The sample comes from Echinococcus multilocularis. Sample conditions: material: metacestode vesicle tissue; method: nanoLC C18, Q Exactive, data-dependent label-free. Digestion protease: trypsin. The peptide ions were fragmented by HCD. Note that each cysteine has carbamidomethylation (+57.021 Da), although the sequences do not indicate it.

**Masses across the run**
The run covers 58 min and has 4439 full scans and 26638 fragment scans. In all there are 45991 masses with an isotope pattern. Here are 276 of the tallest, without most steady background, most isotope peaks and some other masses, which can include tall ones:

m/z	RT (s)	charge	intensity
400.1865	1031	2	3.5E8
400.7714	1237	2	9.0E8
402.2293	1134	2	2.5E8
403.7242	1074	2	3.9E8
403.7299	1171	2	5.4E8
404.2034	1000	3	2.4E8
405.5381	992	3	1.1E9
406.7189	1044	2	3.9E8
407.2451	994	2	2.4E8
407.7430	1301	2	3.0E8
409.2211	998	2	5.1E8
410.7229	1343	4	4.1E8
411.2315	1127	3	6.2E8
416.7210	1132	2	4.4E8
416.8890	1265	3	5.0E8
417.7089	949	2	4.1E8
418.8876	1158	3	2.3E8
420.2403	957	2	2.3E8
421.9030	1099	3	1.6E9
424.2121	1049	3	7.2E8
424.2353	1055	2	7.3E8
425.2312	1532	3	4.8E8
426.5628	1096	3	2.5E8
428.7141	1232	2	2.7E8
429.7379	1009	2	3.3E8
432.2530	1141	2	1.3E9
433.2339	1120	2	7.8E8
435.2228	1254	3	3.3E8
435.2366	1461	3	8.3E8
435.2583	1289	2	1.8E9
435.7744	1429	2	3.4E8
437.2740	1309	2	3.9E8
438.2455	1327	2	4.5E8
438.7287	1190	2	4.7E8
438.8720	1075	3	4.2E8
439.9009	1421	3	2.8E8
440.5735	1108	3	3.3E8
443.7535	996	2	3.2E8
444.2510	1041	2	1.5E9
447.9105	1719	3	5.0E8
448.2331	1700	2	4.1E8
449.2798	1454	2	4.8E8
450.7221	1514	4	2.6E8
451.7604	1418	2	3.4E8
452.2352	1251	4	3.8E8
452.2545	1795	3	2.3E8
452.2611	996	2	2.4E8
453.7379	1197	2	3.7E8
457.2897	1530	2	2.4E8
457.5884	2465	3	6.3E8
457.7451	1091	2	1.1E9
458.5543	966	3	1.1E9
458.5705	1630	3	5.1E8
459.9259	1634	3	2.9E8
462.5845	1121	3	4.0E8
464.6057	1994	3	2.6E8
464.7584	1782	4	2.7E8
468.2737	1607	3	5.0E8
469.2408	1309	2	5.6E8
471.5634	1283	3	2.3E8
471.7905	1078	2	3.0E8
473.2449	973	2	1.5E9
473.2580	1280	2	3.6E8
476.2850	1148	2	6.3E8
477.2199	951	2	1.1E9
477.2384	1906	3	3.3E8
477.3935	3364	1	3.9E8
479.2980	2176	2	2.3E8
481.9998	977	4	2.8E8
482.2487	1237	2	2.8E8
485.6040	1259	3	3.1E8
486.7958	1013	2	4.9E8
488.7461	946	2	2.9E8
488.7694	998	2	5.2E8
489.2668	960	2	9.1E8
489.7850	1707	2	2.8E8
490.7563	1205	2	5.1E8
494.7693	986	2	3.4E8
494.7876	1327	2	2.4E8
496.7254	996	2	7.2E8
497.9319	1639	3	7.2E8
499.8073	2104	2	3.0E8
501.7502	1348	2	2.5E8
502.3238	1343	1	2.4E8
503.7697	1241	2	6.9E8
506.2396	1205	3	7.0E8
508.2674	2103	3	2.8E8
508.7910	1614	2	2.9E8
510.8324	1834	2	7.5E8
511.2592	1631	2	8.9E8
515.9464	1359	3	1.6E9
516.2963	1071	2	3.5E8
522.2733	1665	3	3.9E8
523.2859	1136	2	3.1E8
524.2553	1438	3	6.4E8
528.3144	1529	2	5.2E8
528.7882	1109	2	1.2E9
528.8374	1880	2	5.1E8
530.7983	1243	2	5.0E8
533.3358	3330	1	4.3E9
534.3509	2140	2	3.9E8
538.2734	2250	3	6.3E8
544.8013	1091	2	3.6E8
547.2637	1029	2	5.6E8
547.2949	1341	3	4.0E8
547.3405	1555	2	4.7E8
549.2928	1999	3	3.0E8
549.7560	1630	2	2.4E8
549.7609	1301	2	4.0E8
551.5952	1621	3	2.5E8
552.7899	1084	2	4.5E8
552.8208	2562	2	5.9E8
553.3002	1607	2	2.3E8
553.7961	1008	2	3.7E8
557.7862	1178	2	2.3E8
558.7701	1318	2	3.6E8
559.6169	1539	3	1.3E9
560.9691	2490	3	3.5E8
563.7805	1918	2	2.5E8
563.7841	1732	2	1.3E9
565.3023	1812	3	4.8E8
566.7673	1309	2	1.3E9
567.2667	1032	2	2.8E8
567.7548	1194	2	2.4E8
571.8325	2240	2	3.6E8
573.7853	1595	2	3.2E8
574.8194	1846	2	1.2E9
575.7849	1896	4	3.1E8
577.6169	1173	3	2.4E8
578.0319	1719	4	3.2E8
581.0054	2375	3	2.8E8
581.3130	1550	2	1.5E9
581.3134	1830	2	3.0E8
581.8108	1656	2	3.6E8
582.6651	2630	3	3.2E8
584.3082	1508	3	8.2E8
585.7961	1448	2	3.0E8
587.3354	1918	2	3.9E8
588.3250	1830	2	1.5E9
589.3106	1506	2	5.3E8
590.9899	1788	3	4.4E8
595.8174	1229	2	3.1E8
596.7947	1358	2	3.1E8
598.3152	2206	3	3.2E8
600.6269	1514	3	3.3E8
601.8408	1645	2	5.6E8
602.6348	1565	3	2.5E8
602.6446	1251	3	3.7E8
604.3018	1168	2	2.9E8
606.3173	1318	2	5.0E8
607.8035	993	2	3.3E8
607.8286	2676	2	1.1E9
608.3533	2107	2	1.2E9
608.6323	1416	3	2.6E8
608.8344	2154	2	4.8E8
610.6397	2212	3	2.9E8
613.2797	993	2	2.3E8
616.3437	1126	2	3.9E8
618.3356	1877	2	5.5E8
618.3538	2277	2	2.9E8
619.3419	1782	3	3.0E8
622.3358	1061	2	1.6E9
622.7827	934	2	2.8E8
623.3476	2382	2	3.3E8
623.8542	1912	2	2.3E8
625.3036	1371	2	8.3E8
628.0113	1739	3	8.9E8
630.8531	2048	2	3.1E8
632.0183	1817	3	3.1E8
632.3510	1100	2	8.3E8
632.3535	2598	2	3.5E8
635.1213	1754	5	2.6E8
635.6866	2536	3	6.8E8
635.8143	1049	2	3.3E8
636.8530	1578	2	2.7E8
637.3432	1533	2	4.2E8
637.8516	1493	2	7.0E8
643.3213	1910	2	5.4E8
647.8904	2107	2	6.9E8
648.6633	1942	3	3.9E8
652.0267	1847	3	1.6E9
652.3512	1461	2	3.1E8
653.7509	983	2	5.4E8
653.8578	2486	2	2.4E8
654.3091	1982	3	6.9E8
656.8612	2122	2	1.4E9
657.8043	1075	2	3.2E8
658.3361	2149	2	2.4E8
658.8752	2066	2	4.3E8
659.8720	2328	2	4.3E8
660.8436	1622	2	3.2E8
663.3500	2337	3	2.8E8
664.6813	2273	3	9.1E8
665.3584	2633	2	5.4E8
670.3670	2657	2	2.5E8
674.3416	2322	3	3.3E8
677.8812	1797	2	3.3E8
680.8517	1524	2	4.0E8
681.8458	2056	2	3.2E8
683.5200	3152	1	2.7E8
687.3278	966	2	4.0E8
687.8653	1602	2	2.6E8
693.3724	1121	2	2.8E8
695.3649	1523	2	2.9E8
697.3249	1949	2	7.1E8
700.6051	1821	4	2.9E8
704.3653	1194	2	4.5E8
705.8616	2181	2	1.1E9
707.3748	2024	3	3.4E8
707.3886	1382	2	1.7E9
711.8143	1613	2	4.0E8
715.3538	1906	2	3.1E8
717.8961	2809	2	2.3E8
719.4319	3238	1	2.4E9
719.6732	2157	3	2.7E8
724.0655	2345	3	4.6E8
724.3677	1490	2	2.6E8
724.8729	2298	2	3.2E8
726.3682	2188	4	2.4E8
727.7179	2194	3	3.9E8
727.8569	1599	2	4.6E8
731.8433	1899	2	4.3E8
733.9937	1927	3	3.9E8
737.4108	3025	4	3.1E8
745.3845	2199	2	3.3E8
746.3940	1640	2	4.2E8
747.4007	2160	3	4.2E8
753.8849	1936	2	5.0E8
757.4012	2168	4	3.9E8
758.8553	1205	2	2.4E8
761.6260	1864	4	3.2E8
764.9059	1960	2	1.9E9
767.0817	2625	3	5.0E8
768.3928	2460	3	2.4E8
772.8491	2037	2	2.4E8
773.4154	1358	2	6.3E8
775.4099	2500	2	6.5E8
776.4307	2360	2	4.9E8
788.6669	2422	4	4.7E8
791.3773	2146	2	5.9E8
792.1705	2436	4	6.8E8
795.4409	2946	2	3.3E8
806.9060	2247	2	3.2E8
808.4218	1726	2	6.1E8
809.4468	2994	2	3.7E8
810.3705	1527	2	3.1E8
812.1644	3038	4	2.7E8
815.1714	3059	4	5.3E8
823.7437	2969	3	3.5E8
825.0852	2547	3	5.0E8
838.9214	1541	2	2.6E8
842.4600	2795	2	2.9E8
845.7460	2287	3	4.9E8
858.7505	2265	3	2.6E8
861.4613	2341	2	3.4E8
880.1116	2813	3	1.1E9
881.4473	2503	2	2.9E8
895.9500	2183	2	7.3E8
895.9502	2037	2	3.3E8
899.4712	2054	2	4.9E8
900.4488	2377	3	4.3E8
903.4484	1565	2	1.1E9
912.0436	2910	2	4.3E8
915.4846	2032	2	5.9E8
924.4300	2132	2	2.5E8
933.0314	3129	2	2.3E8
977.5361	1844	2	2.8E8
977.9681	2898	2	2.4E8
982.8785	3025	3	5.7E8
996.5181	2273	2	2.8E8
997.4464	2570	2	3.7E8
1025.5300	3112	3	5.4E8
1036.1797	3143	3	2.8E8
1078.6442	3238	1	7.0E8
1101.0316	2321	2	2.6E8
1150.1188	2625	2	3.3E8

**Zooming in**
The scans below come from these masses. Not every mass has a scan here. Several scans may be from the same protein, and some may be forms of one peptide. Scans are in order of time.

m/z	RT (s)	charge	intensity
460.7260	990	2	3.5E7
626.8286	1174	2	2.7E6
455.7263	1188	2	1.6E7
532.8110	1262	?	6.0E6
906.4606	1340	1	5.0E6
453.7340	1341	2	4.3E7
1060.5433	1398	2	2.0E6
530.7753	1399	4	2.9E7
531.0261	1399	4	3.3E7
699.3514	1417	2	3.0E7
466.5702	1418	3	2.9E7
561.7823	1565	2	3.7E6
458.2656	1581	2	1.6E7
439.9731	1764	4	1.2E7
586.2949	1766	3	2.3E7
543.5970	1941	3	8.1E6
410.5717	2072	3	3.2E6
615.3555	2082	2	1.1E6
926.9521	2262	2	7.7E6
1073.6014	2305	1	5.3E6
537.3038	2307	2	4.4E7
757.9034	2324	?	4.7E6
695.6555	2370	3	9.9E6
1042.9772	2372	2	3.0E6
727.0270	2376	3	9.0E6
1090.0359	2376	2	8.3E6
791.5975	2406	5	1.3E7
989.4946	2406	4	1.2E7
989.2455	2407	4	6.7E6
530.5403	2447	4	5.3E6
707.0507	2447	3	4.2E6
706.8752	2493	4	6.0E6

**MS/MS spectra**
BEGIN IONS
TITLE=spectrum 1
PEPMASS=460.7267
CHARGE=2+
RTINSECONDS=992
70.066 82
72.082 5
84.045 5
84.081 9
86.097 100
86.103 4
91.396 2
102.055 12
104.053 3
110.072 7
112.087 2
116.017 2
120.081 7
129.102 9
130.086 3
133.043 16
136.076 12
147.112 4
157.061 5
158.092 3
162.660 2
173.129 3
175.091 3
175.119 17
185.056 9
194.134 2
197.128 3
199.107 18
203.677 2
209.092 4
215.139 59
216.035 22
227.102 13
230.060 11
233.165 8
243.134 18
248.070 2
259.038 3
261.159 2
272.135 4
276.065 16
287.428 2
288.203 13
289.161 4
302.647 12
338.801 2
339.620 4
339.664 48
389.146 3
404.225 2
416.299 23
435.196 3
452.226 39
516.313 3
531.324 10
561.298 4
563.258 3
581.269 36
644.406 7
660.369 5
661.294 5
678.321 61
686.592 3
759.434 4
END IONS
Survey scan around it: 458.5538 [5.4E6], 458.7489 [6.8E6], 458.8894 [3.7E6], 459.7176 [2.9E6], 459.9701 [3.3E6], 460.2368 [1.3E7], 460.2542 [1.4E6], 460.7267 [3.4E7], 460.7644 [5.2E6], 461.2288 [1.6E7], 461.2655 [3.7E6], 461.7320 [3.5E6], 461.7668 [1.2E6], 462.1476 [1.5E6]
Best candidate: LEPEYNR
Probability correct: 99%
From: Protein disulfide-isomerase (EmuJ_000094600, A0A087VY02)
Fragment assignments:
70.066: imm P
84.045: imm E-H2O
86.097: imm L/I
102.055: imm E
112.087: imm R-NH3
136.076: imm Y
158.092: y1-NH3
175.119: y1
199.107: int(EP-CO)
209.092: int(EP-H2O)
215.139: a2
227.102: int(EP)
243.134: b2
272.135: y2-NH3
289.161: y2
339.664: y5²⁺
435.196: y3-NH3
452.226: y3
563.258: y4-H2O
581.269: y4
661.294: y5-NH3
678.321: y5
Likely interfering peptide: CDLDIRK (2+), giving y1 147.112, b2 276.065, b3 389.146, y3 416.299, y4 531.324, y5 644.406, y6 759.434

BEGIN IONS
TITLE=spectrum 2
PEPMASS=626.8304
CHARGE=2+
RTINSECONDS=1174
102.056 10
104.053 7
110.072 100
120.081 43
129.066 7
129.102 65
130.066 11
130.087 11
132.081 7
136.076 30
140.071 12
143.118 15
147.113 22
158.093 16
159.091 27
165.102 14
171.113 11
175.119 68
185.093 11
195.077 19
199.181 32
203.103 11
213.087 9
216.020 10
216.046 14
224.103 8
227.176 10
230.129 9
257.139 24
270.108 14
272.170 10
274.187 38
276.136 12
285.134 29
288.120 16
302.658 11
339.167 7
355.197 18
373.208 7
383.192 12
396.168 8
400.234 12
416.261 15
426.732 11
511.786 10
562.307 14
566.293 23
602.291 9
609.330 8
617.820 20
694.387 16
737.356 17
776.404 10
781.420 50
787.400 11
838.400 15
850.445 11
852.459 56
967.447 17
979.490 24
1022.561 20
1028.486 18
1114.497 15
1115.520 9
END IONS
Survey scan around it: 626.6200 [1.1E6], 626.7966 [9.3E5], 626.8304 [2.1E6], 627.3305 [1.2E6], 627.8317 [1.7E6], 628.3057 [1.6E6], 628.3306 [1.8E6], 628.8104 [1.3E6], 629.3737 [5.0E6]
Best candidate: ETGLASKYEVR
Probability correct: 99%
From: Protein disulfide-isomerase (EmuJ_000094600, A0A087VY02)
Fragment assignments:
102.056: a1
136.076: imm Y
158.093: y1-NH3
175.119: y1
203.103: a2
213.087: b2-H2O
270.108: b3-H2O
274.187: y2
288.120: b3
383.192: b4-H2O
426.732: y7²⁺
511.786: y9²⁺
562.307: y10²⁺
566.293: y4
617.820: prec-H2O²⁺
694.387: y5
781.420: y6
852.459: y7
1022.561: y9

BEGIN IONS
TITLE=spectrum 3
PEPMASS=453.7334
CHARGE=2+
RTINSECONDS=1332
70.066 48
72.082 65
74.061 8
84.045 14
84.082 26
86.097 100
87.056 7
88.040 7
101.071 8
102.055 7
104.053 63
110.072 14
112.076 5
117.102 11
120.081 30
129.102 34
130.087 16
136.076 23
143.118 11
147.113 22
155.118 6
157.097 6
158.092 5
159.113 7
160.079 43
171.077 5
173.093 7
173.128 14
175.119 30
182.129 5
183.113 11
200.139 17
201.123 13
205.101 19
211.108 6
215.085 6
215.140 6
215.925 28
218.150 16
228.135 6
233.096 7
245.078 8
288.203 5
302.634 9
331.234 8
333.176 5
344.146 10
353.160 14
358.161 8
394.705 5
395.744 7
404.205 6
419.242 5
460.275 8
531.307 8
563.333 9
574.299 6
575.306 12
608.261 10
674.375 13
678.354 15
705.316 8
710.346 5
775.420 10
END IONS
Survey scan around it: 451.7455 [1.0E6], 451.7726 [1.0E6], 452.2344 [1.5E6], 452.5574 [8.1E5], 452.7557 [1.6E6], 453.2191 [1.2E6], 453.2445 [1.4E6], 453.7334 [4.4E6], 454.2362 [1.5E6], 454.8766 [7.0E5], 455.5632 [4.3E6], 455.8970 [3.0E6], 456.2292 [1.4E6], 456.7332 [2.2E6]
Best candidate: MTVDELAK
Probability correct: 99%
From: Protein disulfide-isomerase (EmuJ_000094600, A0A087VY02)
Fragment assignments:
72.082: imm V
74.061: imm T
84.045: imm E-H2O
84.082: imm K-NH3
86.097: imm L/I
88.040: imm D
102.055: imm E
104.053: imm M
129.102: y1-H2O
130.087: y1-NH3
147.113: y1
200.139: y2-H2O
201.123: y2-NH3
205.101: a2
215.085: b2-H2O
218.150: y2
233.096: b2
331.234: y3
344.146: int(VDE)
358.161: int(DEL)
460.275: y4
575.306: y5
674.375: y6
775.420: y7

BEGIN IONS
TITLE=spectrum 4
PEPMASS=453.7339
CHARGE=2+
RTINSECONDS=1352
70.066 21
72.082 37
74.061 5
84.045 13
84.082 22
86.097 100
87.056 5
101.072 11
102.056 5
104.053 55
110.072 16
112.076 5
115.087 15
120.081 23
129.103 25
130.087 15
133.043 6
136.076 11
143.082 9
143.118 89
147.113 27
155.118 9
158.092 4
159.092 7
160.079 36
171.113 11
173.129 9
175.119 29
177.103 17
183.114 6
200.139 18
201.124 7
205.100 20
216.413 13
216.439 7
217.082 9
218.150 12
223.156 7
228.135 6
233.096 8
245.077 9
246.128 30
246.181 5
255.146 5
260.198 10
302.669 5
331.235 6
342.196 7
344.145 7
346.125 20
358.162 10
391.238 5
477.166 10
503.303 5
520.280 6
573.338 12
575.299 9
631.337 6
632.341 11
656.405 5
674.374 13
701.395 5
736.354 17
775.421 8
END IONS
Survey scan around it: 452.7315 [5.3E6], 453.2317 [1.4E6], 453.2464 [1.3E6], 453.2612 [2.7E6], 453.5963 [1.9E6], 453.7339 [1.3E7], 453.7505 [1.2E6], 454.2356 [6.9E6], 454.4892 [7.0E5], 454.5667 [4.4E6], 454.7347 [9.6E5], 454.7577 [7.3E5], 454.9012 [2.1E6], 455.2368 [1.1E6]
Same precursor as scan 3 and at about the same time. Recurring here: that scan's b2, y1, y2, y3, y5, y6 and y7.
Best candidate: MTVDELAK
Probability correct: 99%
From: Protein disulfide-isomerase (EmuJ_000094600, A0A087VY02)
Fragment assignments:
72.082: imm V
74.061: imm T
84.045: imm E-H2O
84.082: imm K-NH3
86.097: imm L/I
102.056: imm E
104.053: imm M
129.103: y1-H2O
130.087: y1-NH3
147.113: y1
200.139: y2-H2O
201.124: y2-NH3
205.100: a2
218.150: y2
233.096: b2
331.235: y3
344.145: int(VDE)
358.162: int(DEL)
575.299: y5
674.374: y6
775.421: y7

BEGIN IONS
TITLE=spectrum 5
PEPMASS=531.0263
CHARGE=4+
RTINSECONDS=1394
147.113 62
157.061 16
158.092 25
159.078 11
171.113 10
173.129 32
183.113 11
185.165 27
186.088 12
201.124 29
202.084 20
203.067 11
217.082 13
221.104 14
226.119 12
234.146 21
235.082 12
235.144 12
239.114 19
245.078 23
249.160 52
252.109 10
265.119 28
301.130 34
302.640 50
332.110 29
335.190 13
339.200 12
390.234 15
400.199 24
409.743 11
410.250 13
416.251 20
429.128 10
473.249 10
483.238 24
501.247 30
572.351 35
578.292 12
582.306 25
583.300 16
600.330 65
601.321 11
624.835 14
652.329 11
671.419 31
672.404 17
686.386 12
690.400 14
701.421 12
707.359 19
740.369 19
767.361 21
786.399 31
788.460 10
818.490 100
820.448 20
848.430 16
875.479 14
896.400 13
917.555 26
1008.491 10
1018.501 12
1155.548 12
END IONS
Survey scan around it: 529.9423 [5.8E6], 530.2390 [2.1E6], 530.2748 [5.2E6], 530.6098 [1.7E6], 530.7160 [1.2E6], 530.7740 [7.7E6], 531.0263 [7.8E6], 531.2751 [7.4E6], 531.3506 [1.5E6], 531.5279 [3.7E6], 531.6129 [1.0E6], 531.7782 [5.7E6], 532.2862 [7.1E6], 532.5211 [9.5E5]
Best candidate: VYHTVASNSDEVFVRPTAK via the M+1 peak
Probability correct: 99%
From: Protein disulfide-isomerase (EmuJ_000094600, A0A087VY02)
Fragment assignments:
147.113: y1
201.124: y2-NH3
235.144: a2
332.110: int(SDE)
400.199: b3
409.743: y7²⁺
416.251: y4
473.249: a4
483.238: b4-H2O
501.247: b4
572.351: y5
582.306: b5-H2O
624.835: y11²⁺
671.419: y6
740.369: b7-H2O
818.490: y7
917.555: y8

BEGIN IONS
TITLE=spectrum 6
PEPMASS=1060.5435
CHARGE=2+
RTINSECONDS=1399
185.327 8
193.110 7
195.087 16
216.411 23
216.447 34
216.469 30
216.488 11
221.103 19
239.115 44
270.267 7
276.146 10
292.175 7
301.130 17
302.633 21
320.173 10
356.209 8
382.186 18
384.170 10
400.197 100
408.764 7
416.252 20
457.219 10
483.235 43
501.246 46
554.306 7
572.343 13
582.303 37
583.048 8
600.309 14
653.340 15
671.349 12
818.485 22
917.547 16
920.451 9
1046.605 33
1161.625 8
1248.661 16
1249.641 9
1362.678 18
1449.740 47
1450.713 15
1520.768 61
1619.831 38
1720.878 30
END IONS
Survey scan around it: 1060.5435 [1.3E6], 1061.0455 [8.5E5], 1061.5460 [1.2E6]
Best candidate: VYHTVASNSDEVFVRPTAK
Probability correct: 99%
From: Protein disulfide-isomerase (EmuJ_000094600, A0A087VY02)
Fragment assignments:
221.103: int(HT-H2O)
239.115: int(HT)
301.130: int(YH)
382.186: b3-H2O
400.197: b3
416.252: y4
483.235: b4-H2O
501.246: b4
572.343: y5
582.303: b5-H2O
600.309: b5
653.340: b6-H2O
671.349: b6
818.485: y7
917.547: y8
1046.605: y9
1161.625: y10
1248.661: y11
1362.678: y12
1449.740: y13
1520.768: y14
1619.831: y15
1720.878: y16

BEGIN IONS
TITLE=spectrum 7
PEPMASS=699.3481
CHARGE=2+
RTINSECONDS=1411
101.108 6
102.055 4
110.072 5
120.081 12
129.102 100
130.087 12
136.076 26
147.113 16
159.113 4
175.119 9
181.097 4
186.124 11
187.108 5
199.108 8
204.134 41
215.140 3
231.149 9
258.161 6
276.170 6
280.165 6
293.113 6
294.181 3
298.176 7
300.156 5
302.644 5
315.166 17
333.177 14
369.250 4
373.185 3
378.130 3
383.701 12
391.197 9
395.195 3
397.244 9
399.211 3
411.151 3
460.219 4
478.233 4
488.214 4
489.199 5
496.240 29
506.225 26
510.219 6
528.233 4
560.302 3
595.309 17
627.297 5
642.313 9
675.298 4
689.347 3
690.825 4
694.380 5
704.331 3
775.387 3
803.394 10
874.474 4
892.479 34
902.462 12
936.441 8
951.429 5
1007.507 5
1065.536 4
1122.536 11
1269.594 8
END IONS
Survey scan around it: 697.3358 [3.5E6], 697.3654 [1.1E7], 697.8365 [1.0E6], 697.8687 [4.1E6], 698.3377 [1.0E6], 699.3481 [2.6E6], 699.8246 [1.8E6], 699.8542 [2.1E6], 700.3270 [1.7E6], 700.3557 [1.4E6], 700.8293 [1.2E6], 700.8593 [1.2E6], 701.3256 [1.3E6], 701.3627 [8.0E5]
Best candidate: KFDDPTVVYEGK
Probability correct: 99%
From: Protein disulfide-isomerase (EmuJ_000094600, A0A087VY02)
Fragment assignments:
101.108: a1
102.055: imm E
120.081: imm F
129.102: y1-H2O
130.087: y1-NH3
136.076: imm Y
147.113: y1
181.097: int(PT-H2O)
186.124: y2-H2O
187.108: y2-NH3
199.108: int(PT)
204.134: y2
258.161: b2-H2O
276.170: b2
280.165: int(PTV-H2O)
293.113: int(YE)
298.176: int(PTV)
315.166: y3-H2O
333.177: y3
373.185: b3-H2O
378.130: int(FDD)
391.197: b3
397.244: int(PTVV)
478.233: y4-H2O
488.214: b4-H2O
489.199: b4-NH3
496.240: y4
506.225: b4
595.309: y5
689.347: int(PTVVYE)
694.380: y6
704.331: b6
803.394: b7
874.474: y8-H2O
892.479: y8
902.462: b8
1007.507: y9
1065.536: b9
1122.536: y10
1269.594: y11

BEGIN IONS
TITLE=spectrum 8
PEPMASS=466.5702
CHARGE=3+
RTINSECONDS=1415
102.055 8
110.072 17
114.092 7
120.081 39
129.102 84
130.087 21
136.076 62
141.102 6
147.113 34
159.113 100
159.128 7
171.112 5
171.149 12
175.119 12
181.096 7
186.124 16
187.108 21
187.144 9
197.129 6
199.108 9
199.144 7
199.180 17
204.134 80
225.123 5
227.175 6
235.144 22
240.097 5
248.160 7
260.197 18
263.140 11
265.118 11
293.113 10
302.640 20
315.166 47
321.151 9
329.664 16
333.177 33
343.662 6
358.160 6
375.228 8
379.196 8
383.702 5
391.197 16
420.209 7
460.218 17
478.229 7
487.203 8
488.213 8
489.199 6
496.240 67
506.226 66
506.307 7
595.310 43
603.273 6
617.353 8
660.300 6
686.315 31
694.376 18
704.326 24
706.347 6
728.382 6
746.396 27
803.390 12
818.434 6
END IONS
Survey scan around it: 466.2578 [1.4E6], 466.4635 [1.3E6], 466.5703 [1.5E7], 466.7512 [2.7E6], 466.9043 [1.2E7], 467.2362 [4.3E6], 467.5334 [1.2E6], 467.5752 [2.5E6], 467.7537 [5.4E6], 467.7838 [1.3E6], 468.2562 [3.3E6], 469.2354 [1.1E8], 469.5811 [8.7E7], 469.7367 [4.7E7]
The same neutral mass as scan 7, at another charge and at about the same time. The peaks in common include scan 7's b6, b7, y1, y2, y3, y4, y5 and y6.
Best candidate: KFDDPTVVYEGK
Probability correct: 99%
From: Protein disulfide-isomerase (EmuJ_000094600, A0A087VY02)
Fragment assignments:
102.055: imm E
120.081: imm F
129.102: y1-H2O
130.087: y1-NH3
136.076: imm Y
147.113: y1
171.112: int(PT-CO)
171.149: int(VV-CO)
181.096: int(PT-H2O)
186.124: y2-H2O
187.108: y2-NH3
199.108: int(PT)
199.144: int(VV)
204.134: y2
235.144: int(VY-CO)
263.140: int(VY)
265.118: int(YE-CO)
293.113: int(YE)
315.166: y3-H2O
333.177: y3
343.662: b6-H2O²⁺
391.197: b3
478.229: y4-H2O
488.213: b4-H2O
489.199: b4-NH3
496.240: y4
506.226: b4
595.310: y5
603.273: b5
686.315: b6-H2O
694.376: y6
704.326: b6
803.390: b7

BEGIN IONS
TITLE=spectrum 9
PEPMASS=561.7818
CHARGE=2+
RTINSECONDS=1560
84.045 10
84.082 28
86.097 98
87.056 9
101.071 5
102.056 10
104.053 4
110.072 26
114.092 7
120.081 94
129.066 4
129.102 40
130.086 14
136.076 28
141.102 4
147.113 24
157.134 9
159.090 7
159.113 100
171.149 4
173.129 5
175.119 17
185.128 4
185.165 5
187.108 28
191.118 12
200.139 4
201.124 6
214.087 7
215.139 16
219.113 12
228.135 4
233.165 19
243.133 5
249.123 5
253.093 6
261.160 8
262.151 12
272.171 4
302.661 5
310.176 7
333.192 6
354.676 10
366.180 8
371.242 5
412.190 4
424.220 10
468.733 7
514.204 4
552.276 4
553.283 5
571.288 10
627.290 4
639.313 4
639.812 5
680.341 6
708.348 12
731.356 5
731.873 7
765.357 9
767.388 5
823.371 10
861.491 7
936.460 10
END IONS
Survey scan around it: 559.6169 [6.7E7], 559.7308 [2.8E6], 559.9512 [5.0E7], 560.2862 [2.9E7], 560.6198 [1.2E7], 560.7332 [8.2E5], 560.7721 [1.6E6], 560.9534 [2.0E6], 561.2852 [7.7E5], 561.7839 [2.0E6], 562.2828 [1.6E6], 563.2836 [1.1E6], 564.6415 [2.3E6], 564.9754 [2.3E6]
Best candidate: SVLDHFNYK
Probability correct: 99%
From: Protein disulfide-isomerase (EmuJ_000094600, A0A087VY02)
Fragment assignments:
84.082: imm K-NH3
86.097: imm L/I
87.056: imm N
110.072: imm H
120.081: imm F
129.102: y1-H2O
130.086: y1-NH3
136.076: imm Y
147.113: y1
159.113: a2
187.108: b2
253.093: int(DH)
310.176: y2
354.676: y5²⁺
366.180: int(LDH)
412.190: y6²⁺
424.220: y3
468.733: y7²⁺
514.204: int(DHFN)
552.276: b5
571.288: y4
708.348: y5
823.371: y6
936.460: y7

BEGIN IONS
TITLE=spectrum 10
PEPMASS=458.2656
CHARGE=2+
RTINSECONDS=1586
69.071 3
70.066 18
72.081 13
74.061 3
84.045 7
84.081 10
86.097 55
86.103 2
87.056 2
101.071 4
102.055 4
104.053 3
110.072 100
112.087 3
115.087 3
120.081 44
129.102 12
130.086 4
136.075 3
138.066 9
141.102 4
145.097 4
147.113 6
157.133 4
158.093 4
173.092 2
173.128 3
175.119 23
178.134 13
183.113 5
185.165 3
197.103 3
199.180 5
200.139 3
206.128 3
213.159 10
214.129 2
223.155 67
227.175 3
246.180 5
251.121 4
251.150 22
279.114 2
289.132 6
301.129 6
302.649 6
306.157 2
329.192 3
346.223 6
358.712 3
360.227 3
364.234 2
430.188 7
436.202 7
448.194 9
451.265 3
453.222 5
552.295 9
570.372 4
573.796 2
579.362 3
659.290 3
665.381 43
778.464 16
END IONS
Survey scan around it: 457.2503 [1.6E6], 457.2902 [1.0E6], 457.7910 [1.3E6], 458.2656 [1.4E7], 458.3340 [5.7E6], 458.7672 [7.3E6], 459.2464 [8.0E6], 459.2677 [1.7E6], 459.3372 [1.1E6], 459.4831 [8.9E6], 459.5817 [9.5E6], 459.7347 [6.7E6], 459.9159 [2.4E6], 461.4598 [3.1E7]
Best candidate: HIIVFMR
Probability correct: 99%
From: Protein disulfide-isomerase (EmuJ_000094600, A0A087VY02)
Fragment assignments:
72.081: imm V
86.097: imm L/I
104.053: imm M
110.072: imm H
112.087: imm R-NH3
120.081: imm F
158.093: y1-NH3
175.119: y1
185.165: int(IV-CO)
199.180: int(II-CO)
213.159: int(IV)
223.155: a2
227.175: int(II)
251.121: int(FM-CO)
251.150: b2
279.114: int(FM)
289.132: y2-NH3
306.157: y2
346.223: b3-H2O
360.227: int(IVF)
364.234: b3
436.202: y3-NH3
453.222: y3
552.295: y4
665.381: y5
778.464: y6

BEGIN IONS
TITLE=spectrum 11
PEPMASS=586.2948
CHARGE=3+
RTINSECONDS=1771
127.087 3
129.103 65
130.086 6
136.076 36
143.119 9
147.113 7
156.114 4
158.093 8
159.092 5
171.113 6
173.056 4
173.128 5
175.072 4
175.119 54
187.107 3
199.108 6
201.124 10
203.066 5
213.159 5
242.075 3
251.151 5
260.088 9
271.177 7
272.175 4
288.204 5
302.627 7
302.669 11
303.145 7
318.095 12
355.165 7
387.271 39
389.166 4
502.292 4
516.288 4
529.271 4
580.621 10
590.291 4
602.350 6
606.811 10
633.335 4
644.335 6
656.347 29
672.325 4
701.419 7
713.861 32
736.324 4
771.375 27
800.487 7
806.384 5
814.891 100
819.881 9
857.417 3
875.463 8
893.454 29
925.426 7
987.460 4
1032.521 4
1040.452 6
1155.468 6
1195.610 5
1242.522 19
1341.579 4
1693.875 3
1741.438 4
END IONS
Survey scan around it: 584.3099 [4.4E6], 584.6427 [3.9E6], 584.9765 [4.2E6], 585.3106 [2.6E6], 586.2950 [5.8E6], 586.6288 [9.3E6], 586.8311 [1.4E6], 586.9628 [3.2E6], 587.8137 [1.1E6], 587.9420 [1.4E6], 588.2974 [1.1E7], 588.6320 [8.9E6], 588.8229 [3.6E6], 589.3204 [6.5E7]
Best candidate: KSDDVYRPYMDVLR
Probability correct: 99%
From: Protein disulfide-isomerase (EmuJ_000094600, A0A087VY02)
Fragment assignments:
136.076: imm Y
158.093: y1-NH3
175.072: int(SD-CO)
175.119: y1
199.108: b2-NH3
203.066: int(SD)
213.159: int(VL)
271.177: y2-NH3
288.204: y2
318.095: int(SDD)
387.271: y3
580.621: prec-NH3³⁺
606.811: y9²⁺
633.335: y5
656.347: y10²⁺
713.861: y11²⁺
771.375: y12²⁺
806.384: y13-NH3²⁺
814.891: y13²⁺
893.454: y7
1032.521: y8-NH3

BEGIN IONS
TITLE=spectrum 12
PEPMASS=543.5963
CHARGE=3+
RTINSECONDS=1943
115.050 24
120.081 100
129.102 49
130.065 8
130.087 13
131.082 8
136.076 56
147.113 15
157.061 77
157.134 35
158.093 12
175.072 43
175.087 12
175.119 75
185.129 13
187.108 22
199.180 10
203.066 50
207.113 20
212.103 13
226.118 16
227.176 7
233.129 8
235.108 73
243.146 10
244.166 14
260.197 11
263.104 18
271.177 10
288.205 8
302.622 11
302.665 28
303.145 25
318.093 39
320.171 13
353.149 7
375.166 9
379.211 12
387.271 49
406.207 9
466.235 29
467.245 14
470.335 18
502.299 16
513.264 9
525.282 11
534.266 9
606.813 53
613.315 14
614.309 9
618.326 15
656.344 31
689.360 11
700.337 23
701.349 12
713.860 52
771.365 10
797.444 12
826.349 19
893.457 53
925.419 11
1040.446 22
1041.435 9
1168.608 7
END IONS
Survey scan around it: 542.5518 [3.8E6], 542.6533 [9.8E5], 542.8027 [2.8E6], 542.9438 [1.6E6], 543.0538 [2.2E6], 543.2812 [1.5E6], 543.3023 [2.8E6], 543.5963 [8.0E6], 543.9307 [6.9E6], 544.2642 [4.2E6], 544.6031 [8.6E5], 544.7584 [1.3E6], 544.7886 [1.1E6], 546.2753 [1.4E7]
Against scan 11, this peptide measures about 128.10 Da lighter. The peaks in common include scan 11's y1, y2, y3, y7, y9²⁺, y10²⁺ and y11²⁺.
Best candidate: SDDVYRPYMDVLR
Probability correct: 99%
From: Protein disulfide-isomerase (EmuJ_000094600, A0A087VY02)
Fragment assignments:
136.076: imm Y
158.093: y1-NH3
175.072: a2
175.119: y1
203.066: b2
271.177: y2-NH3
288.205: y2
318.093: b3
387.271: y3
502.299: y4
525.282: y8²⁺
534.266: int(DVYR)
606.813: y9²⁺
656.344: y10²⁺
713.860: y11²⁺
893.457: y7

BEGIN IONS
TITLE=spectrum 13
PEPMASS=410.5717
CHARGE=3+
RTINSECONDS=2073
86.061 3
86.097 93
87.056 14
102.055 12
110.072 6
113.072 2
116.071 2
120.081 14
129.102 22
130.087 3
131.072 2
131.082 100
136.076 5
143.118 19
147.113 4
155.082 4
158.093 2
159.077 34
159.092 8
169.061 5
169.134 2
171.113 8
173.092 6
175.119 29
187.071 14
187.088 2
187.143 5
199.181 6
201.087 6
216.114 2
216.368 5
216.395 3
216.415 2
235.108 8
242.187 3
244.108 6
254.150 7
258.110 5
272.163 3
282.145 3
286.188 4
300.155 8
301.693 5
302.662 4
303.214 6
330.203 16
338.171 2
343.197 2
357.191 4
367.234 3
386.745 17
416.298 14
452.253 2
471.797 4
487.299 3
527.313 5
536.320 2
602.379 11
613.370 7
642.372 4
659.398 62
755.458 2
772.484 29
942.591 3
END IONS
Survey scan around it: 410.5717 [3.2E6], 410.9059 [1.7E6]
Best candidate: SAEGIIGWLKR
Probability correct: 99%
From: Protein disulfide-isomerase (EmuJ_000094600, A0A087VY02)
Fragment assignments:
86.097: imm L/I
102.055: imm E
131.082: a2
143.118: int(GI-CO)
158.093: y1-NH3
159.077: b2
159.092: imm W
169.061: int(EG-H2O)
171.113: int(GI)
173.092: int(AE-CO)
175.119: y1
187.071: int(EG)
201.087: int(AE)
216.114: int(GW-CO)
242.187: int(LK)
244.108: int(GW)
258.110: int(AEG)
282.145: int(EGI-H2O)
286.188: y2-NH3
300.155: int(EGI)
301.693: y4²⁺
303.214: y2
330.203: y5²⁺
357.191: int(IGW)
386.745: y6²⁺
416.298: y3
471.797: y8²⁺
527.313: y9-H2O²⁺
536.320: y9²⁺
602.379: y4
642.372: y5-NH3
659.398: y5
755.458: y6-NH3
772.484: y6
942.591: y8

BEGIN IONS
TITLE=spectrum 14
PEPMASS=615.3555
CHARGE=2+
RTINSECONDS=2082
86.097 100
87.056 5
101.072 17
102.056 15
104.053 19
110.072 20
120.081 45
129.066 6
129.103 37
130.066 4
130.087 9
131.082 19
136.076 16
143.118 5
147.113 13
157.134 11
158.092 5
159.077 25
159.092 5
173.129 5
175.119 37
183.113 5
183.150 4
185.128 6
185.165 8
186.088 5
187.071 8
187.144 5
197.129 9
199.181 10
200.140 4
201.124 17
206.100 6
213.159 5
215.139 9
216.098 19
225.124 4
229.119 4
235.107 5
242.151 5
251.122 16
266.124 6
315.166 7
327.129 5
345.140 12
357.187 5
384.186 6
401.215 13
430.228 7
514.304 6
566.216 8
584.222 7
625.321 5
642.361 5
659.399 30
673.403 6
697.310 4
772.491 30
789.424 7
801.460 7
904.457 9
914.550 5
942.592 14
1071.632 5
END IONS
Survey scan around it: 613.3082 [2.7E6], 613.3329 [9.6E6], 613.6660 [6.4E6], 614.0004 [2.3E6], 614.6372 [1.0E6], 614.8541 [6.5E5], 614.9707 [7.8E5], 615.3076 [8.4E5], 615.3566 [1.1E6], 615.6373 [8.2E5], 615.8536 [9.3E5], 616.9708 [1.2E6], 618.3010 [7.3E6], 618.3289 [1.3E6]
The same neutral mass as scan 13, at another charge and at about the same time. Recurring here: that scan's b2, y1, y5, y6 and y8.
Best candidate: SAEGIIGWLKR
Probability correct: 99%
From: Protein disulfide-isomerase (EmuJ_000094600, A0A087VY02)
Fragment assignments:
86.097: imm L/I
102.056: imm E
131.082: a2
158.092: y1-NH3
159.077: b2
159.092: imm W
175.119: y1
327.129: b4-H2O
345.140: b4
659.399: y5
772.491: y6
942.592: y8
1071.632: y9

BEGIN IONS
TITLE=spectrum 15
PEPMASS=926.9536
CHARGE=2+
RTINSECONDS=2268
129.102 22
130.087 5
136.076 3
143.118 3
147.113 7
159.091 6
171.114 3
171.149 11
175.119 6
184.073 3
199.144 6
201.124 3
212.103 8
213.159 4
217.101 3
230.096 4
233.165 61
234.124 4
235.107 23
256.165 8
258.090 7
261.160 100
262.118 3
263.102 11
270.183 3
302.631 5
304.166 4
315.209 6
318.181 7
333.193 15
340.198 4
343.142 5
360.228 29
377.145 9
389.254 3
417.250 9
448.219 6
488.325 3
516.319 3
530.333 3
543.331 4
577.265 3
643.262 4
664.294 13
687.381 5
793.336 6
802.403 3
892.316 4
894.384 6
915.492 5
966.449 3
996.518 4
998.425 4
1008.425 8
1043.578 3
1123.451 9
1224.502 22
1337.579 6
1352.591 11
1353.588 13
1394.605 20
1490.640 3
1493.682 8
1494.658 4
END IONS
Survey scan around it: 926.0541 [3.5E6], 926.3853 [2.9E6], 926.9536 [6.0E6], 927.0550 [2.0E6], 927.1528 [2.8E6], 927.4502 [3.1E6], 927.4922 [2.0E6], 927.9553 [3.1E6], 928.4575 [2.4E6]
Best candidate: FLVVGITDNTESEDWK
Probability correct: 99%
From: Protein disulfide-isomerase (EmuJ_000094600, A0A087VY02)
Fragment assignments:
129.102: y1-H2O
130.087: y1-NH3
143.118: int(GI-CO)
147.113: y1
159.091: imm W
171.114: int(GI)
171.149: int(VV-CO)
199.144: int(VV)
213.159: int(LV)
233.165: a2
256.165: int(VVG)
261.160: b2
270.183: int(VGI)
333.193: y2
360.228: b3
448.219: y3
488.325: a5
516.319: b5
577.265: y4
664.294: y5
793.336: y6
894.384: y7
1008.425: y8
1123.451: y9
1224.502: y10
1337.579: y11
1394.605: y12
1493.682: y13

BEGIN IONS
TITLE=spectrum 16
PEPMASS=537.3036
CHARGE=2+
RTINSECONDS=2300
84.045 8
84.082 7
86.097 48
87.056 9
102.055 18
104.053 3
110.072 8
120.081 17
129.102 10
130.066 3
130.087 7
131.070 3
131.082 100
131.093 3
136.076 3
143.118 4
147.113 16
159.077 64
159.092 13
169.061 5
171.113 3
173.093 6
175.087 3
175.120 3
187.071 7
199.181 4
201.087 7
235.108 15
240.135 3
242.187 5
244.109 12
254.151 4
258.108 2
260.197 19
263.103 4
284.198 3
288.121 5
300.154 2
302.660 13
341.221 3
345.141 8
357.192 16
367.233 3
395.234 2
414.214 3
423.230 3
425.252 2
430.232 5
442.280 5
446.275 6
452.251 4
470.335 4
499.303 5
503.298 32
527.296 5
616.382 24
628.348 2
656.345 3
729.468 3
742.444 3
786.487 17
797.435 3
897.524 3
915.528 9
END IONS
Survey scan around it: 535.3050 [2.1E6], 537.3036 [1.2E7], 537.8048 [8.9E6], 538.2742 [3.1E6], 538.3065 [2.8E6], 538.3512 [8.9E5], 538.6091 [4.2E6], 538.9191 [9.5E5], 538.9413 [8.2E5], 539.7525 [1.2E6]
Relative to scan 13, the neutral mass is about 156.10 Da lighter. Shared peaks include that scan's b2. Moved by the same mass: scan 13's y2 to 147.113 (y1 here), y3 to 260.197 (y2 here), y4 to 446.275 (y3 here), y5 to 503.298 (y4 here), y6 to 616.382 (y5 here).
Best candidate: SAEGIIGWLK
Probability correct: 99%
From: Protein disulfide-isomerase (EmuJ_000094600, A0A087VY02)
Fragment assignments:
84.045: imm E-H2O
84.082: imm K-NH3
86.097: imm L/I
102.055: imm E
129.102: y1-H2O
130.087: y1-NH3
131.082: a2
143.118: int(GI-CO)
147.113: y1
159.077: b2
159.092: imm W
169.061: int(EG-H2O)
171.113: int(GI)
173.093: int(AE-CO)
187.071: int(EG)
201.087: int(AE)
242.187: y2-H2O
244.109: int(GW)
258.108: int(AEG)
260.197: y2
284.198: int(GII)
288.121: b3
300.154: int(EGI)
341.221: int(GIIG)
345.141: b4
357.192: int(IGW)
446.275: y3
503.298: y4
616.382: y5
729.468: y6
786.487: y7
897.524: y8-H2O
915.528: y8

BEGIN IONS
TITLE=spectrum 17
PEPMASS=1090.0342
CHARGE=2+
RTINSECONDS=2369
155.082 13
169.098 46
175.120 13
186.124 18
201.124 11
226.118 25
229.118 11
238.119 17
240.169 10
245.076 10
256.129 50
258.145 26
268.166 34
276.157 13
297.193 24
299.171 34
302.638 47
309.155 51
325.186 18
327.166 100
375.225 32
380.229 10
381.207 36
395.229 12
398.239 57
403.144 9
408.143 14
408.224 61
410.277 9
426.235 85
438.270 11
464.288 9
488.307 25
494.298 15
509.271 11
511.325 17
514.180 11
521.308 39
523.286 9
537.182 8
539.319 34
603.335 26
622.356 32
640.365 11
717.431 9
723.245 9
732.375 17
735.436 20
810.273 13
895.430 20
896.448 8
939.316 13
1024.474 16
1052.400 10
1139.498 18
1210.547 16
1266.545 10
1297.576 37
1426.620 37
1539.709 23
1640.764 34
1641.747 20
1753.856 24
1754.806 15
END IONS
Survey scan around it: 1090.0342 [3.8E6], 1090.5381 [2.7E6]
Best candidate: TGPAVLTIESADEYEDIVEK
Probability correct: 99%
From: Protein disulfide-isomerase (EmuJ_000094600, A0A087VY02)
Fragment assignments:
155.082: int(GP)
169.098: int(PA)
201.124: int(DI-CO)
226.118: int(GPA)
229.118: int(DI)
238.119: b3-H2O
245.076: int(DE)
256.129: b3
258.145: y2-H2O
268.166: int(PAV)
276.157: y2
299.171: a4
309.155: b4-H2O
325.186: int(GPAV)
327.166: b4
375.225: y3
398.239: a5
403.144: int(ESAD)
408.143: int(DEY)
408.224: b5-H2O
426.235: b5
488.307: y4
511.325: a6
521.308: b6-H2O
537.182: int(DEYE)
539.319: b6
603.335: y5
622.356: b7-H2O
640.365: b7
732.375: y6
735.436: b8-H2O
895.430: y7
1024.474: y8
1139.498: y9
1210.547: y10
1297.576: y11
1426.620: y12
1539.709: y13
1640.764: y14
1753.856: y15

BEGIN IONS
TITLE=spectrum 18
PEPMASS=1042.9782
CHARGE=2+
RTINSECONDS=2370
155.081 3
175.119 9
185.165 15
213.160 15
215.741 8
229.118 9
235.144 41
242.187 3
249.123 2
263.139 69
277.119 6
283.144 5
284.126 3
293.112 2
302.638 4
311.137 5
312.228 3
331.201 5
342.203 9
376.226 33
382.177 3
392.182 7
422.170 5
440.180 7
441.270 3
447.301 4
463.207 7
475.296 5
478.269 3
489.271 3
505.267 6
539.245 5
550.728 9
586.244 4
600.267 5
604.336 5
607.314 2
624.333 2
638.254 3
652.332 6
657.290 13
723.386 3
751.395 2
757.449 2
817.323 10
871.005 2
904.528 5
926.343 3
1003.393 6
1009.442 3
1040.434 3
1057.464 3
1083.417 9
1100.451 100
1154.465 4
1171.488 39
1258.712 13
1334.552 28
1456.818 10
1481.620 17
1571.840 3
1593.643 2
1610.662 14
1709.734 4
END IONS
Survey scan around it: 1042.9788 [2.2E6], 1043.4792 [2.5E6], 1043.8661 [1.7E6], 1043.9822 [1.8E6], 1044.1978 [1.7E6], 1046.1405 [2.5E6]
Best candidate: YVLVEFYAPWCGHCQR
Probability correct: 99%
From: Protein disulfide-isomerase (EmuJ_000094600, A0A087VY02)
Fragment assignments:
175.119: y1
185.165: int(VL-CO)
213.160: int(VL)
229.118: int(VE)
235.144: a2
249.123: int(EF-CO)
263.139: b2
277.119: int(EF)
283.144: int(FY-CO)
311.137: int(FY)
312.228: int(VLV)
342.203: int(LVE)
376.226: b3
382.177: int(FYA)
422.170: int(EFY-H2O)
440.180: int(EFY)
441.270: int(VLVE)
463.207: y3
475.296: b4
489.271: int(LVEF)
550.728: y8²⁺
586.244: y9²⁺
600.267: y4
604.336: b5
638.254: int(PWCGH)
657.290: y5
751.395: b6
817.323: y6
1003.393: y7
1083.417: y8-NH3
1100.451: y8
1154.465: y9-NH3
1171.488: y9
1334.552: y10
1481.620: y11
1593.643: y12-NH3
1610.662: y12
1709.734: y13

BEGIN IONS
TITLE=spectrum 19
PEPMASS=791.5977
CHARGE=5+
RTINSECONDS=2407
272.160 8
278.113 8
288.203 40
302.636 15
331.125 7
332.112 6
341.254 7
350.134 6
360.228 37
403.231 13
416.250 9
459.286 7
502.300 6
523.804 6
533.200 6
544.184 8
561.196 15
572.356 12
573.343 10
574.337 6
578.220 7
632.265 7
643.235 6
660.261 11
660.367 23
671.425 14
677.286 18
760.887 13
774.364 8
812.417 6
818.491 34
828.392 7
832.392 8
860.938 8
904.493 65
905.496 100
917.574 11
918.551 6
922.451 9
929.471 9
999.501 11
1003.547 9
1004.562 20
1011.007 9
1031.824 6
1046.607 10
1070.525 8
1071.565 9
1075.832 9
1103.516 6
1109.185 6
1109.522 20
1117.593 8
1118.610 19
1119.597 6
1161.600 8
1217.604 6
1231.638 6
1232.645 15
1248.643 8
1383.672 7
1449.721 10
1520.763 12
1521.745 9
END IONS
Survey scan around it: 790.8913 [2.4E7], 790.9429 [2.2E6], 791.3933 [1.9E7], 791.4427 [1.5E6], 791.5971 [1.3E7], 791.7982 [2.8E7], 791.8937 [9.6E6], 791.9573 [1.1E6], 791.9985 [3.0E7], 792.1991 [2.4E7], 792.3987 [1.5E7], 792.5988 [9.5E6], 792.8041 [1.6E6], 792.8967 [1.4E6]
Relative to scan 6, the neutral mass is about 1833.88 Da heavier. The peaks in common include scan 6's y4, y5, y7, y9, y11, y13 and y14.
Best candidate: FLVVGITDNTESEDWKVYHTVASNSDEVFVRPTAK
Probability correct: 90%
From: Protein disulfide-isomerase (EmuJ_000094600, A0A087VY02)
Fragment assignments:
272.160: int(GIT)
331.125: int(TDN)
360.228: b3
416.250: y4
459.286: y8²⁺
523.804: y9²⁺
572.356: y5
671.425: y6
760.887: y14²⁺
818.491: y7
860.938: y16²⁺
917.574: y8
922.451: y24³⁺
929.471: y17²⁺
1011.007: y18²⁺
1046.607: y9
1109.185: y29³⁺
1109.522: y29³⁺ 13C
1217.604: b21²⁺
1231.638: y11-NH3
1248.643: y11
1449.721: y13
1520.763: y14
Likely interfering peptide: DAYNNVIMSAVDLR (2+), giving y2 288.203, b3 350.134, y3 403.231, y4 502.300, b5 578.220, y6 660.367, b6 677.286, y8 904.493

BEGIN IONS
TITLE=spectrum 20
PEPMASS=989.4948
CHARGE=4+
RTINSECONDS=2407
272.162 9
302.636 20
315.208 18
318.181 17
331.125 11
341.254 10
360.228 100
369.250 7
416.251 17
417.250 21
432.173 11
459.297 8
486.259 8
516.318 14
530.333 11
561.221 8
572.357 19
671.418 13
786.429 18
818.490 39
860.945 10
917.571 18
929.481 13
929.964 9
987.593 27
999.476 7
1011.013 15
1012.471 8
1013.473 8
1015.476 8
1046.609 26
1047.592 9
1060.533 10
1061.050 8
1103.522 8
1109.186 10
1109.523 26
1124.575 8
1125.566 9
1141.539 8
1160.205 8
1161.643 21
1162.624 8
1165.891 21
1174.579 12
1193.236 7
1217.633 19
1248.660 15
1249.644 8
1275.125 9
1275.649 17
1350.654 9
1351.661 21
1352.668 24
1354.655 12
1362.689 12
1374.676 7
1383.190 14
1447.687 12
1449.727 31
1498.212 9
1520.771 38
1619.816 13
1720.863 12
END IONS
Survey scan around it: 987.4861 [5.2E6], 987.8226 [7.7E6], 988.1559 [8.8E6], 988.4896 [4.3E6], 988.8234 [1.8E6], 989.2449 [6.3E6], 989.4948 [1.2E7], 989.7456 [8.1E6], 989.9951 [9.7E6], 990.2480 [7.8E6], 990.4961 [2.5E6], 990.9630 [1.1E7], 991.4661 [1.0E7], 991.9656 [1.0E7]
Best candidate: FLVVGITDNTESEDWKVYHTVASNSDEVFVRPTAK via the M+1 peak
Probability correct: 95%
Alternatives: FLVVGITDN(+0.98)TESEDWKVYHTVASNSDEVFVRPTAK (confidence 5%)
The 1 Da shift has two readings: isotope or deamidation.
From: Protein disulfide-isomerase (EmuJ_000094600, A0A087VY02)
Fragment assignments (top candidate):
272.162: int(GIT)
331.125: int(TDN)
360.228: b3
369.250: int(LVVG)
416.251: y4
432.173: int(TDNT)
459.297: b4
516.318: b5
572.357: y5
671.418: y6
818.490: y7
860.945: y16²⁺
917.571: y8
929.481: y17²⁺
1011.013: y18²⁺
1046.609: y9
1060.533: y19²⁺
1109.186: y29³⁺
1109.523: y29³⁺ 13C
1124.575: y20²⁺
1161.643: y10
1165.891: y31³⁺
1217.633: y21²⁺
1248.660: y11
1275.125: y22²⁺
1362.689: y12
1374.676: y24-NH3²⁺
1383.190: y24²⁺
1447.687: y25²⁺
1449.727: y13
1498.212: y26²⁺
1520.771: y14
1619.816: y15
1720.863: y16

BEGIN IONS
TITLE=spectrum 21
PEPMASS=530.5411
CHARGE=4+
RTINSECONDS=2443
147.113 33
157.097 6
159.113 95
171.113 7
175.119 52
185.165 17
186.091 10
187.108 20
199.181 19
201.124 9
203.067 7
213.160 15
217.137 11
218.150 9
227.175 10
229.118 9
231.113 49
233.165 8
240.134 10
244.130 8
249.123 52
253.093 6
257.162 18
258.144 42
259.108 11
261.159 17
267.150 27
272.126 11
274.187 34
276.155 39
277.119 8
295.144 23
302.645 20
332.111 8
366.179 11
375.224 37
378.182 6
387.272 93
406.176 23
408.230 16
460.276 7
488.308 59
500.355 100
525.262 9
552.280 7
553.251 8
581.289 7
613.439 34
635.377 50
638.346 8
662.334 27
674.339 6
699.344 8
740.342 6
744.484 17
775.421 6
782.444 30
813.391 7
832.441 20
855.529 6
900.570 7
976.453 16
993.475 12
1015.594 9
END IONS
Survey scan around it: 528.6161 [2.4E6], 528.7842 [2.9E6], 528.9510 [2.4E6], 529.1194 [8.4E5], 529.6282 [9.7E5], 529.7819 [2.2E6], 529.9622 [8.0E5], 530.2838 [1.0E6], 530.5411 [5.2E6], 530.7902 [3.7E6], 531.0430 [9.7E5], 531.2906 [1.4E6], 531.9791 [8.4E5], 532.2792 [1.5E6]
Best candidate: SVLDHFNYKDGVMIIIVR
Probability correct: 99%
From: Protein disulfide-isomerase (EmuJ_000094600, A0A087VY02)
Fragment assignments:
159.113: a2
175.119: y1
187.108: b2
257.162: y2-NH3
272.126: int(DGV)
274.187: y2
366.179: int(LDH)
387.272: y3
500.355: y4
552.280: b5
613.439: y5
699.344: b6
744.484: y6
813.391: b7
900.570: y8
976.453: b8
1015.594: y9
Likely interfering peptide: EFFFLVEK (2+), giving y1 147.113, y2 276.155, b2 277.119, y3 375.224, y4 488.308, y5 635.377, y6 782.444

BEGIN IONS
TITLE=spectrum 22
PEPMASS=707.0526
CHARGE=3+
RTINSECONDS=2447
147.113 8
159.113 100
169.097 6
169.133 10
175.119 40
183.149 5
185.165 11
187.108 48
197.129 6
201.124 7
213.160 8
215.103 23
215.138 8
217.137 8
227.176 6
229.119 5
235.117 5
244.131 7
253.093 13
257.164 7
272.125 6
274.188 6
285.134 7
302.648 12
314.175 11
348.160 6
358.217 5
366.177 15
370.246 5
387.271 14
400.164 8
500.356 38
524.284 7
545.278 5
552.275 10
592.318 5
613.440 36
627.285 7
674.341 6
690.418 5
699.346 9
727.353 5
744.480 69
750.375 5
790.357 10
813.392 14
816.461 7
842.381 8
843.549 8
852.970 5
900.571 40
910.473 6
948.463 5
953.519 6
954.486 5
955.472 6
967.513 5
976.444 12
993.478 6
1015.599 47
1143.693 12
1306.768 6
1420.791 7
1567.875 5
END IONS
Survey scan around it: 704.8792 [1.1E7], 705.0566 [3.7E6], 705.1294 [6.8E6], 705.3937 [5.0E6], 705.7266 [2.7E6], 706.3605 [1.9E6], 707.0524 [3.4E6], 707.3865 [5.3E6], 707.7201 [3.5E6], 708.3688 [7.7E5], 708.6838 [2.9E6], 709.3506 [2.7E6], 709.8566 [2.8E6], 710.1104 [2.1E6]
Same neutral mass as scan 21, at another charge and at about the same time. Recurring here: scan 21's y1, y2, y3, y4, y5, y6, y8 and y9.
Best candidate: SVLDHFNYKDGVMIIIVR
Probability correct: 99%
From: Protein disulfide-isomerase (EmuJ_000094600, A0A087VY02)
Fragment assignments:
159.113: a2
169.097: b2-H2O
175.119: y1
185.165: int(VL-CO)
187.108: b2
201.124: int(LD-CO)
213.160: int(VL)
227.176: int(II)
229.119: int(LD)
244.131: int(KD)
253.093: int(DH)
257.164: y2-NH3
272.125: int(DGV)
274.188: y2
285.134: int(HF)
358.217: int(MII)
366.177: int(LDH)
370.246: y3-NH3
387.271: y3
400.164: int(DHF)
500.356: y4
524.284: a5
552.275: b5
613.440: y5
699.346: b6
744.480: y6
813.392: b7
843.549: y7
852.970: y14²⁺
900.571: y8
910.473: y15²⁺
948.463: a8
976.444: b8
1015.599: y9
1143.693: y10
1306.768: y11
1420.791: y12
1567.875: y13

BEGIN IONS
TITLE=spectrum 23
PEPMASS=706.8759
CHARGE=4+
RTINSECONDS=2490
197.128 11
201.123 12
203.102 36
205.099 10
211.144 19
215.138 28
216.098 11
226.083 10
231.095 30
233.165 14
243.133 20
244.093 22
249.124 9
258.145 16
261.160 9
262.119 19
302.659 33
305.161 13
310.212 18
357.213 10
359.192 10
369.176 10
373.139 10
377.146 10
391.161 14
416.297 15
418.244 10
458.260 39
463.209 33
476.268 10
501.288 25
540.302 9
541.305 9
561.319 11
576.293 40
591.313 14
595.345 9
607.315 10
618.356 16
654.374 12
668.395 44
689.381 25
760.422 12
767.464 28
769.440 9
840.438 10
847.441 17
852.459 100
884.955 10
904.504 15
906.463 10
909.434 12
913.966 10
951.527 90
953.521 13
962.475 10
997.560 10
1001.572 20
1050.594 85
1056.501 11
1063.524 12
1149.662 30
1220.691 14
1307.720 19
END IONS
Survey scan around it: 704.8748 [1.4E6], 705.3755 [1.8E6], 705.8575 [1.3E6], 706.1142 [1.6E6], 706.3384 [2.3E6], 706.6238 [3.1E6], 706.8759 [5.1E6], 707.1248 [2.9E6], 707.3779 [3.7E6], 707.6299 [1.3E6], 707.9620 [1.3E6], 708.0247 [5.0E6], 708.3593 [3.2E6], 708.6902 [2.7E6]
Best candidate: TEKVPLVTEFNEESAVVVFSSDIKR via the M+1 peak
Probability correct: 99%
From: Protein disulfide-isomerase (EmuJ_000094600, A0A087VY02)
Fragment assignments:
197.128: int(VP)
201.123: int(VT)
203.102: a2
211.144: int(PL)
216.098: int(NE-CO)
226.083: int(NE-H2O)
231.095: b2
244.093: int(NE)
258.145: int(EK)
262.119: int(FN)
310.212: int(VPL)
357.213: int(EKV)
359.192: b3
391.161: int(EFN)
416.297: y3
458.260: b4
476.268: y8²⁺
540.302: int(PLVTE)
541.305: int(PLVTE) 13C
618.356: y5
654.374: y12²⁺
668.395: b6
767.464: b7
840.438: y15²⁺
852.459: y7
913.966: y16²⁺
951.527: y8
997.560: b9
1050.594: y9
1149.662: y10
1220.691: y11
1307.720: y12

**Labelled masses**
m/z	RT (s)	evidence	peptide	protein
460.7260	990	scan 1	LEPEYNR	Protein disulfide-isomerase (A0A087VY02)
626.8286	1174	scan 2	ETGLASKYEVR	Protein disulfide-isomerase (A0A087VY02)
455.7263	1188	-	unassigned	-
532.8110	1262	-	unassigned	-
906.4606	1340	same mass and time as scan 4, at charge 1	MTVDELAK	Protein disulfide-isomerase (A0A087VY02)
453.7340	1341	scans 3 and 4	MTVDELAK	Protein disulfide-isomerase (A0A087VY02)
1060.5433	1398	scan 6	VYHTVASNSDEVFVRPTAK	Protein disulfide-isomerase (A0A087VY02)
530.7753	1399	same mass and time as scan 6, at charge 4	VYHTVASNSDEVFVRPTAK	Protein disulfide-isomerase (A0A087VY02)
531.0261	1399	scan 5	VYHTVASNSDEVFVRPTAK via the M+1 peak	Protein disulfide-isomerase (A0A087VY02)
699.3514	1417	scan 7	KFDDPTVVYEGK	Protein disulfide-isomerase (A0A087VY02)
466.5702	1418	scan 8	KFDDPTVVYEGK	Protein disulfide-isomerase (A0A087VY02)
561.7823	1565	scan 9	SVLDHFNYK	Protein disulfide-isomerase (A0A087VY02)
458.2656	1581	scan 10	HIIVFMR	Protein disulfide-isomerase (A0A087VY02)
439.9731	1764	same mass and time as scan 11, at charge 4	KSDDVYRPYMDVLR	Protein disulfide-isomerase (A0A087VY02)
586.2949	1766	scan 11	KSDDVYRPYMDVLR	Protein disulfide-isomerase (A0A087VY02)
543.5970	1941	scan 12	SDDVYRPYMDVLR	Protein disulfide-isomerase (A0A087VY02)
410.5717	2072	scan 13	SAEGIIGWLKR	Protein disulfide-isomerase (A0A087VY02)
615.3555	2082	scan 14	SAEGIIGWLKR	Protein disulfide-isomerase (A0A087VY02)
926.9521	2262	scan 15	FLVVGITDNTESEDWK	Protein disulfide-isomerase (A0A087VY02)
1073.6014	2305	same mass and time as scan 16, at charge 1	SAEGIIGWLK	Protein disulfide-isomerase (A0A087VY02)
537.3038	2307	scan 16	SAEGIIGWLK	Protein disulfide-isomerase (A0A087VY02)
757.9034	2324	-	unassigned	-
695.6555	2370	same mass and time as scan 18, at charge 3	YVLVEFYAPWCGHCQR	Protein disulfide-isomerase (A0A087VY02)
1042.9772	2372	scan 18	YVLVEFYAPWCGHCQR	Protein disulfide-isomerase (A0A087VY02)
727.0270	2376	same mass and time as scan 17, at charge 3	TGPAVLTIESADEYEDIVEK	Protein disulfide-isomerase (A0A087VY02)
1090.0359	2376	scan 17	TGPAVLTIESADEYEDIVEK	Protein disulfide-isomerase (A0A087VY02)
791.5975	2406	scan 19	FLVVGITDNTESEDWKVYHTVASNSDEVFVRPTAK	Protein disulfide-isomerase (A0A087VY02)
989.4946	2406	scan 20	FLVVGITDNTESEDWKVYHTVASNSDEVFVRPTAK via the M+1 peak	Protein disulfide-isomerase (A0A087VY02)
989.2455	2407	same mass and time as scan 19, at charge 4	FLVVGITDNTESEDWKVYHTVASNSDEVFVRPTAK	Protein disulfide-isomerase (A0A087VY02)
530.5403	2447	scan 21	SVLDHFNYKDGVMIIIVR	Protein disulfide-isomerase (A0A087VY02)
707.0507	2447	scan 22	SVLDHFNYKDGVMIIIVR	Protein disulfide-isomerase (A0A087VY02)
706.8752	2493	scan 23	TEKVPLVTEFNEESAVVVFSSDIKR via the M+1 peak	Protein disulfide-isomerase (A0A087VY02)

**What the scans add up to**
- Scans 1, 2, 3, 4, 5, 6, 7, 8, 9, 10, 11, 12, 13, 14, 15, 16, 17, 18, 19, 20, 21, 22 and 23: 17 peptides of Protein disulfide-isomerase (EmuJ_000094600, A0A087VY02). These scans cover residues 42-64, 86-96, 117-127, 129-148, 151-223 and 227-272 of its 530 residues.